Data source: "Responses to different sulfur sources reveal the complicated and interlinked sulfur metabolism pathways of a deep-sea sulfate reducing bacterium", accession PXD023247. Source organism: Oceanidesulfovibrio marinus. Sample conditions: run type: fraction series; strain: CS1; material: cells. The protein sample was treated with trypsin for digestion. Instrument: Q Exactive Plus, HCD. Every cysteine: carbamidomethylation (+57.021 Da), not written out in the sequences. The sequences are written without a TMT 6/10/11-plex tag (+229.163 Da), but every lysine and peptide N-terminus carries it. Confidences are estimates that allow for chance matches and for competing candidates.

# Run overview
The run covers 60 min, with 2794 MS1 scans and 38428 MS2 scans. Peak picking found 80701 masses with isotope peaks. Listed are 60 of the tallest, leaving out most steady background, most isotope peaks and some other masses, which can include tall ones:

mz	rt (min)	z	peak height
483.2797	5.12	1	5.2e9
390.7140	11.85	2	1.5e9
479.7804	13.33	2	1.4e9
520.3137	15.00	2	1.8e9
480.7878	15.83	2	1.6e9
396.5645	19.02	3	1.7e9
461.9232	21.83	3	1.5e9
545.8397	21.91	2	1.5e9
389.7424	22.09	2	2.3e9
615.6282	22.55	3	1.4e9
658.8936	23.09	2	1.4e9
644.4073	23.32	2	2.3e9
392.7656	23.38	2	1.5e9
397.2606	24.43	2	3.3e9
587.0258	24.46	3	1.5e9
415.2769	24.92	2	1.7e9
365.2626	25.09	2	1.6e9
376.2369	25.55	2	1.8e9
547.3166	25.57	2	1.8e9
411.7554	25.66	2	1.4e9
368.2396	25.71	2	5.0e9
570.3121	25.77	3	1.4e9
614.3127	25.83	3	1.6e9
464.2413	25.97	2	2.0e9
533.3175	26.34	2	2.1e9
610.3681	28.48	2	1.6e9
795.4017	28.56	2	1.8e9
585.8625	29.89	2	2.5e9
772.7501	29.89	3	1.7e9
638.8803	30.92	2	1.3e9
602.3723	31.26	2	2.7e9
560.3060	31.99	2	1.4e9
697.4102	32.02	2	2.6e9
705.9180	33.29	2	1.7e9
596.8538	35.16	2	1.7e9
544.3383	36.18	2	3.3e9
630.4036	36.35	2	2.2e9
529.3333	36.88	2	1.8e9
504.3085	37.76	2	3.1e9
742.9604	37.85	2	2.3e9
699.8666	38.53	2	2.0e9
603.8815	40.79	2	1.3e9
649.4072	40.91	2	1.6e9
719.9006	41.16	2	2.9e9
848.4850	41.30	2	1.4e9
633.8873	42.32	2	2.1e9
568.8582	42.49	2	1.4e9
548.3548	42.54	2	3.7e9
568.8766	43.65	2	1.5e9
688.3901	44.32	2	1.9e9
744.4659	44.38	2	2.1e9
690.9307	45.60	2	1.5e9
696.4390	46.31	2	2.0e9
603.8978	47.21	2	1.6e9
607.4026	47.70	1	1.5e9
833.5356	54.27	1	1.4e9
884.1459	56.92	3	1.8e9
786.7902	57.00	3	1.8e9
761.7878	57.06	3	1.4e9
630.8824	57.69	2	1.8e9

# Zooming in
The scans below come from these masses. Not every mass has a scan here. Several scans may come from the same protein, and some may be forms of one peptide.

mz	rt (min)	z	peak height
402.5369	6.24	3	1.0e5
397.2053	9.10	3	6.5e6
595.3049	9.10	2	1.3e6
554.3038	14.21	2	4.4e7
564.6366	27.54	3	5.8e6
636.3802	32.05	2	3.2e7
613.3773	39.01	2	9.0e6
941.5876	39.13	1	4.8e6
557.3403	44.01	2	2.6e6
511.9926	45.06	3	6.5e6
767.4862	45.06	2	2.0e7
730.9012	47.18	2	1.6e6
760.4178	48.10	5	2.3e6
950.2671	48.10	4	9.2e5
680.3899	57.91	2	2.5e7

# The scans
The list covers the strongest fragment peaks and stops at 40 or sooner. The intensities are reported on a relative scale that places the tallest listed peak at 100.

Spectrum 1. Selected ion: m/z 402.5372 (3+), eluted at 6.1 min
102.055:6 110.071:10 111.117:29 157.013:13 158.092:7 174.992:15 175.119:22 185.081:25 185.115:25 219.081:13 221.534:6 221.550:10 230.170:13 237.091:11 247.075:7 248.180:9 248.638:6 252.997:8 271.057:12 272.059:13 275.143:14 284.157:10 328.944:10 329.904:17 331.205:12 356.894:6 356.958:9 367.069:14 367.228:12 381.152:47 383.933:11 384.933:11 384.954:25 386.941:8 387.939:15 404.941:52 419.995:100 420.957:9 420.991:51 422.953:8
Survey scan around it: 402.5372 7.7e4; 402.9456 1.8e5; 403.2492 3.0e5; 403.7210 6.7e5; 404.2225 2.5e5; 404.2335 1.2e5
Candidate: HEAAM(ox)M(ox)VR, probability 0.90
Labelled peaks: 175.119 (y1) | 367.228 (b1) | 248.638 (b2^2) | 284.157 (b3^2) | 158.092 (y1-17) | 102.055 (E immonium) | 110.071 (H immonium) | 230.170 (intact tag)

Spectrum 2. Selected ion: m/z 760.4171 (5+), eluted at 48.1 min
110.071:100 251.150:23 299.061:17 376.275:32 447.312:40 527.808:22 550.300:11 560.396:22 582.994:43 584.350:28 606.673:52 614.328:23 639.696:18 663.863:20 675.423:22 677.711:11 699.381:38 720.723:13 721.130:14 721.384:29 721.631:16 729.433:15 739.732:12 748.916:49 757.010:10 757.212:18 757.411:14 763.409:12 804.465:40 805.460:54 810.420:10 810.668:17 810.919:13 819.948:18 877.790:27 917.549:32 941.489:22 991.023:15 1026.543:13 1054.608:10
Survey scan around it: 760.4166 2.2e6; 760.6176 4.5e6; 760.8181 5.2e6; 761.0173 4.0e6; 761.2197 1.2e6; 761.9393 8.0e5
Candidate: RDTIPASEQVAVLHAVNEGALDDIHLEDIAK, probability 0.98
Labelled peaks: 376.275 (y1) | 447.312 (y2) | 560.396 (y3) | 675.423 (y4) | 804.465 (y5) | 917.549 (y6) | 1054.608 (y7) | 527.808 (y7^2) | 584.350 (y8^2) | 819.948 (y13^2) | 941.489 (y15^2) | 991.023 (y16^2) | 1026.543 (y17^2) | 251.150 (b2^2) | 550.300 (b8^2) | 614.328 (b9^2) | 663.863 (b10^2) | 699.381 (b11^2) | 748.916 (b12^2) | 805.460 (b13^2) | 582.994 (b14^3) | 606.673 (b15^3) | 639.696 (b16^3) | 677.711 (b17^3) | 720.723 (b18^3) | 739.732 (b19^3) | 763.409 (b20^3) | 877.790 (b23^3) | 757.010 (p-17^5) | 110.071 (H immonium) | 757.212 (p-17^5 isotope) | 757.411 (p-17^5 2nd isotope)

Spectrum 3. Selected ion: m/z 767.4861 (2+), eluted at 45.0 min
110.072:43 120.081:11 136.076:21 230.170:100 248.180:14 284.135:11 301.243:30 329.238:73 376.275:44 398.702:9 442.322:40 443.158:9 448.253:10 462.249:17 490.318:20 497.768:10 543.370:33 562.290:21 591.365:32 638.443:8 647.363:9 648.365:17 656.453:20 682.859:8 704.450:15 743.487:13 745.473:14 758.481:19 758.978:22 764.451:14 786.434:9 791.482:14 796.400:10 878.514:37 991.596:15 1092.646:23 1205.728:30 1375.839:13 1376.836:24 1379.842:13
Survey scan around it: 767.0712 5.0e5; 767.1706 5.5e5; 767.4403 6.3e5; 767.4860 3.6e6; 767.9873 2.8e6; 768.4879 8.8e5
Candidate: VLTISSLTNK, probability 0.99
Labelled peaks: 376.275 (y1) | 490.318 (y2) | 591.365 (y3) | 704.450 (y4) | 791.482 (y5) | 878.514 (y6) | 991.596 (y7) | 1092.646 (y8) | 1205.728 (y9) | 329.238 (b1) | 442.322 (b2) | 543.370 (b3) | 656.453 (b4) | 743.487 (b5) | 638.443 (b4-18) | 301.243 (a1) | 758.481 (p-18^2) | 230.170 (intact tag) | 758.978 (p-18^2 isotope)

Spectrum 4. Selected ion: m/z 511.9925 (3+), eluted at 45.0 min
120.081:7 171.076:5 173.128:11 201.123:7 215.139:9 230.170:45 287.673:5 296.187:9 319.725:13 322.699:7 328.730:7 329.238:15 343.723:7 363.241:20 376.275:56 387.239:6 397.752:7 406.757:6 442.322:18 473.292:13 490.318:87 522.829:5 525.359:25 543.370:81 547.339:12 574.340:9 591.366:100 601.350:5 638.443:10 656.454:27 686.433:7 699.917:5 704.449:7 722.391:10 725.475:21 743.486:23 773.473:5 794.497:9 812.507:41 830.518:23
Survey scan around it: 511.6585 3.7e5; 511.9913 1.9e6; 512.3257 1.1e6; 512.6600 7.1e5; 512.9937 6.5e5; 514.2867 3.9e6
The same neutral mass as scan 3, at another charge and at about the same time. Recurring here: scan 3's b2, b3, b4, b5, y1, y2, y3 and y4.
Candidate: VLTISSLTNK, probability 0.99
Labelled peaks: 376.275 (y1) | 490.318 (y2) | 591.366 (y3) | 296.187 (y3^2) | 704.449 (y4) | 329.238 (b1) | 442.322 (b2) | 543.370 (b3) | 656.454 (b4) | 743.486 (b5) | 830.518 (b6) | 473.292 (y2-17) | 574.340 (y3-17) | 287.673 (y3-17^2) | 686.433 (y4-18) | 343.723 (y4-18^2) | 773.473 (y5-18) | 387.239 (y5-18^2) | 525.359 (b3-18) | 638.443 (b4-18) | 725.475 (b5-18) | 812.507 (b6-18) | 173.128 (int(IS-28)) | 201.123 (int(IS)) | 215.139 (int(LT)) | 230.170 (intact tag)

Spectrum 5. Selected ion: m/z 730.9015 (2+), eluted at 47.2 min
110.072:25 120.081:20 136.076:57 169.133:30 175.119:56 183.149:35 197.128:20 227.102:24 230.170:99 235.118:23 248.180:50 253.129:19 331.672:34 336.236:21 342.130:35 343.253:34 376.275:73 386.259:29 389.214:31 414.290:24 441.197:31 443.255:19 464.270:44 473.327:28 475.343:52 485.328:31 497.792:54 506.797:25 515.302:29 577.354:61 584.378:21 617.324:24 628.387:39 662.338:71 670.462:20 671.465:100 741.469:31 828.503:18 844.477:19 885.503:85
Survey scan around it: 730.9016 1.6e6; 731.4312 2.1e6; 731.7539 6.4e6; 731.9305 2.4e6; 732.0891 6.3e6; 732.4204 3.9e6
Candidate: LAAPFDLDVDR, probability 0.99
Labelled peaks: 175.119 (y1) | 389.214 (y3) | 617.324 (y5) | 343.253 (b1) | 414.290 (b2) | 485.328 (b3) | 844.477 (b6) | 120.081 (F immonium) | 230.170 (intact tag)

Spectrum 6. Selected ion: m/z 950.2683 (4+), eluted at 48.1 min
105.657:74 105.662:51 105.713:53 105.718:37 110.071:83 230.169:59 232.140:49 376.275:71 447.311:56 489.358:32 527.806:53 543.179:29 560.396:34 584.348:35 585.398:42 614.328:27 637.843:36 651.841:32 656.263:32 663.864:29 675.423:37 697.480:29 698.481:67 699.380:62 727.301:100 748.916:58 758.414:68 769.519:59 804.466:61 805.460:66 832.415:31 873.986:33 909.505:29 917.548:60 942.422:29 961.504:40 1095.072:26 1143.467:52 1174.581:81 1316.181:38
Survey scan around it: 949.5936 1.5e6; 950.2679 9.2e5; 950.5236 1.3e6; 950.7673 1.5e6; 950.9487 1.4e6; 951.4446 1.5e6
The same neutral mass as scan 2, in a different charge state and at about the same time. Shared peaks include that scan's y1, y2, y3, y4, y5, y6, y7^2 and y8^2.
Candidate: RDTIPASEQVAVLHAVNEGALDDIHLEDIAK, probability 0.98
Labelled peaks: 376.275 (y1) | 447.311 (y2) | 560.396 (y3) | 675.423 (y4) | 804.466 (y5) | 917.548 (y6) | 527.806 (y7^2) | 584.348 (y8^2) | 1095.072 (y18^2) | 614.328 (b9^2) | 663.864 (b10^2) | 699.380 (b11^2) | 748.916 (b12^2) | 805.460 (b13^2) | 873.986 (b14^2) | 909.505 (b15^2) | 1316.181 (b23^2) | 110.071 (H immonium) | 230.169 (intact tag)

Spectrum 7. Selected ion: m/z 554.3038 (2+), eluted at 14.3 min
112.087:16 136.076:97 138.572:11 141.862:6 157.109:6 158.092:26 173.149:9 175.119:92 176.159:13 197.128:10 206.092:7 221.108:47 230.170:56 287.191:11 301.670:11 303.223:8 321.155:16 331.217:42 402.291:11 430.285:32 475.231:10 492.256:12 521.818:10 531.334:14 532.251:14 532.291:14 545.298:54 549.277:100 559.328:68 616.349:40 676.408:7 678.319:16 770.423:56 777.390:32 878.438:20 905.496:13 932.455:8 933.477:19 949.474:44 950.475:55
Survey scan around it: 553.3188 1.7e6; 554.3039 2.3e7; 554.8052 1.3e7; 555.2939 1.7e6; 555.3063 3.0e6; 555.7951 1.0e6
Candidate: TVEGPGYR, probability 0.99
Labelled peaks: 175.119 (y1) | 492.256 (y4) | 549.277 (y5) | 678.319 (y6) | 777.390 (y7) | 331.217 (b1) | 430.285 (b2) | 559.328 (b3) | 616.349 (b4) | 770.423 (b6) | 933.477 (b7) | 157.109 (y1-18) | 158.092 (y1-17) | 321.155 (y2-17) | 475.231 (y4-17) | 532.251 (y5-17) | 303.223 (a1) | 402.291 (a2) | 531.334 (a3) | 905.496 (a7) | 545.298 (p-18^2) | 112.087 (R-17 immonium) | 136.076 (Y immonium) | 230.170 (intact tag)

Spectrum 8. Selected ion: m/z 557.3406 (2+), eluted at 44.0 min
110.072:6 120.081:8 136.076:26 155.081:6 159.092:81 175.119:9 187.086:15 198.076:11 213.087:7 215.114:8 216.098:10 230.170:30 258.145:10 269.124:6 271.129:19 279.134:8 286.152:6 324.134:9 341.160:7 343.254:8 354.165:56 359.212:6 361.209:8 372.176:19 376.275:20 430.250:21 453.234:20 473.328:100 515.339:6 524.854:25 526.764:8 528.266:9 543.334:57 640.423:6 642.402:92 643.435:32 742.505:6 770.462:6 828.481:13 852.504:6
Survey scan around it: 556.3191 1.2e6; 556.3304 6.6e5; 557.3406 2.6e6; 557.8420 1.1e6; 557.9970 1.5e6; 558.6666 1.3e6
Candidate: none found

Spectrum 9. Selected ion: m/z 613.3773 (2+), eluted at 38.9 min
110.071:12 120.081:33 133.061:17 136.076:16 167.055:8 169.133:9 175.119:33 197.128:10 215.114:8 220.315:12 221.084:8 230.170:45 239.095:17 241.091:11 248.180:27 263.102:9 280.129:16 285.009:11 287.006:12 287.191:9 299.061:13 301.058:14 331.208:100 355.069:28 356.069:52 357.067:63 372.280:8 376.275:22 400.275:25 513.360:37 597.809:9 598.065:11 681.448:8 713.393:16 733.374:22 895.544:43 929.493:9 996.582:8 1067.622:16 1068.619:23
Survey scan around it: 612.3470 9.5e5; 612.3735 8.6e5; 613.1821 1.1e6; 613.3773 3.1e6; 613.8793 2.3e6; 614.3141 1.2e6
Candidate: GILPAVDVGR, probability 0.99
Labelled peaks: 175.119 (y1) | 331.208 (y3) | 713.393 (y7) | 287.191 (b1) | 400.275 (b2) | 513.360 (b3) | 681.448 (b5) | 895.544 (b7) | 215.114 (y2-17) | 372.280 (a2) | 230.170 (intact tag)

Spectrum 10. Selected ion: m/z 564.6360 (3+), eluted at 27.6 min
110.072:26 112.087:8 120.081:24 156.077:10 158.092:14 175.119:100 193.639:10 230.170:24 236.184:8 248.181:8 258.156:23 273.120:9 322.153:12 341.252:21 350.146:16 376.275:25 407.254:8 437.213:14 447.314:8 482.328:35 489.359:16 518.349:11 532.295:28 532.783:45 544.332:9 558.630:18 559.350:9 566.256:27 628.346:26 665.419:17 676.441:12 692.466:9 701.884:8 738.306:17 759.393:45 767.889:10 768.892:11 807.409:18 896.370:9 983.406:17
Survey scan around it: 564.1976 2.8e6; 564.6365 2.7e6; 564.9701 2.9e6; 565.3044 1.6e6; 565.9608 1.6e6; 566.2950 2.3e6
Candidate: RIPLSGTGDEFDR, probability 0.99
Labelled peaks: 175.119 (y1) | 437.213 (y3) | 566.256 (y4) | 738.306 (y6) | 896.370 (y8) | 983.406 (y9) | 193.639 (b1^2) | 628.346 (b10^2) | 701.884 (b11^2) | 759.393 (b12^2) | 158.092 (y1-17) | 273.120 (y2-17) | 482.328 (b2-17) | 692.466 (b4-17) | 558.630 (p-18^3) | 112.087 (R-17 immonium) | 120.081 (F immonium) | 230.170 (intact tag)

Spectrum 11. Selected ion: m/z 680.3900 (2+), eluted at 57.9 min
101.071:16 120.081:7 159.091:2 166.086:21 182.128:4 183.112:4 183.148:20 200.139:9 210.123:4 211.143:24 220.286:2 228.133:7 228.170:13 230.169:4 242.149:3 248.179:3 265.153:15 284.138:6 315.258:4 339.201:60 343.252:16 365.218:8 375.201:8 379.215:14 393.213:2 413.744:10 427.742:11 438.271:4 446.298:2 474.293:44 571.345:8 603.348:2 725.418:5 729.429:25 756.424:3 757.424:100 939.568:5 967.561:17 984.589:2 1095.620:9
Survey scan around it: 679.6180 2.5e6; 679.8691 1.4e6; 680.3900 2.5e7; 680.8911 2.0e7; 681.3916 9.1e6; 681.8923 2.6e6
Candidate: IMPWPLQVF, probability 0.99
Labelled peaks: 166.086 (y1) | 265.153 (y2) | 393.213 (y3) | 603.348 (y5) | 343.252 (b1) | 474.293 (b2) | 571.345 (b3) | 757.424 (b4) | 967.561 (b6) | 1095.620 (b7) | 375.201 (y3-18) | 315.258 (a1) | 446.298 (a2) | 729.429 (a4) | 939.568 (a6) | 183.148 (int(PL-28)) | 200.139 (int(QV-28)) | 211.143 (int(PL)) | 228.133 (int(QV)) | 242.149 (int(LQ)) | 284.138 (int(PW)) | 339.201 (int(PLQ)) | 438.271 (int(PLQV)) | 101.071 (Q immonium) | 120.081 (F immonium) | 159.091 (W immonium) | 230.169 (intact tag)

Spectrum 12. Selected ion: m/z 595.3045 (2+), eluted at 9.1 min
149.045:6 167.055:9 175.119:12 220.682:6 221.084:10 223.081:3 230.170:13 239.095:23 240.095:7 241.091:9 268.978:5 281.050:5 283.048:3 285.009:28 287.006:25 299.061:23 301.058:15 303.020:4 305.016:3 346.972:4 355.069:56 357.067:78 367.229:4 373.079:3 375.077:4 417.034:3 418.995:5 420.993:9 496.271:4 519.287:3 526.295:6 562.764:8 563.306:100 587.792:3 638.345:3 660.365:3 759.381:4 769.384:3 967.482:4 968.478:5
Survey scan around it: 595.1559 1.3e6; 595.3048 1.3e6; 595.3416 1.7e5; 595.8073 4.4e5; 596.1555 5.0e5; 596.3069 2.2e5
Candidate: HEAAMM(ox)VR, probability 0.85; alternatively HEAAM(ox)MVR, probability 0.05
The site of the modification is ambiguous.
Labelled peaks for the first candidate: 175.119 (y1) | 367.229 (b1) | 496.271 (b2) | 638.345 (b4) | 769.384 (b5) | 759.381 (y7-64) | 563.306 (p-64^2) | 230.170 (intact tag)

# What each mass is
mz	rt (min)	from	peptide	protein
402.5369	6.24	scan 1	HEAAM(ox)M(ox)VR	rny
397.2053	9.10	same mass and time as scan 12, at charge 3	HEAAMM(ox)VR (site uncertain)	rny
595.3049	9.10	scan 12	HEAAMM(ox)VR (site uncertain)	rny
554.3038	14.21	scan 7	TVEGPGYR	rsmD
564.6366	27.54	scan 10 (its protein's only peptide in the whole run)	RIPLSGTGDEFDR	histidine kinase (A0ABX6NB50) (rests on one peptide)
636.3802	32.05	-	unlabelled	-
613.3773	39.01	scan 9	GILPAVDVGR	atpA
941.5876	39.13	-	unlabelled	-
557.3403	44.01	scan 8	unlabelled	-
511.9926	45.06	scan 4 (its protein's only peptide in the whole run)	VLTISSLTNK	Purine nucleoside phosphorylase (A0ABX6NCV3) (rests on one peptide)
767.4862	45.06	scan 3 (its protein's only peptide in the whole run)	VLTISSLTNK	Purine nucleoside phosphorylase (A0ABX6NCV3) (rests on one peptide)
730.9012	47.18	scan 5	LAAPFDLDVDR	rsmD
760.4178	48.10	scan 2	RDTIPASEQVAVLHAVNEGALDDIHLEDIAK	atpA
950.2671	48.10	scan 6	RDTIPASEQVAVLHAVNEGALDDIHLEDIAK	atpA
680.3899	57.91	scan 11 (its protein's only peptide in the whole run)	IMPWPLQVF	Alpha/beta hydrolase (A0ABX6NGL7) (rests on one peptide)

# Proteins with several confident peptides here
- Scans 2, 6 and 9: 2 peptides of ATP synthase subunit alpha (atpA, A0A6P1ZCJ8). These scans cover residues 364-373 and 437-467 of its 517 residues.
- Scans 5 and 7: 2 peptides of 16S rRNA (Guanine(966)-N(2))-methyltransferase RsmD (rsmD, A0ABX6NAC2). These scans cover residues 15-22 and 164-174 of its 189 residues.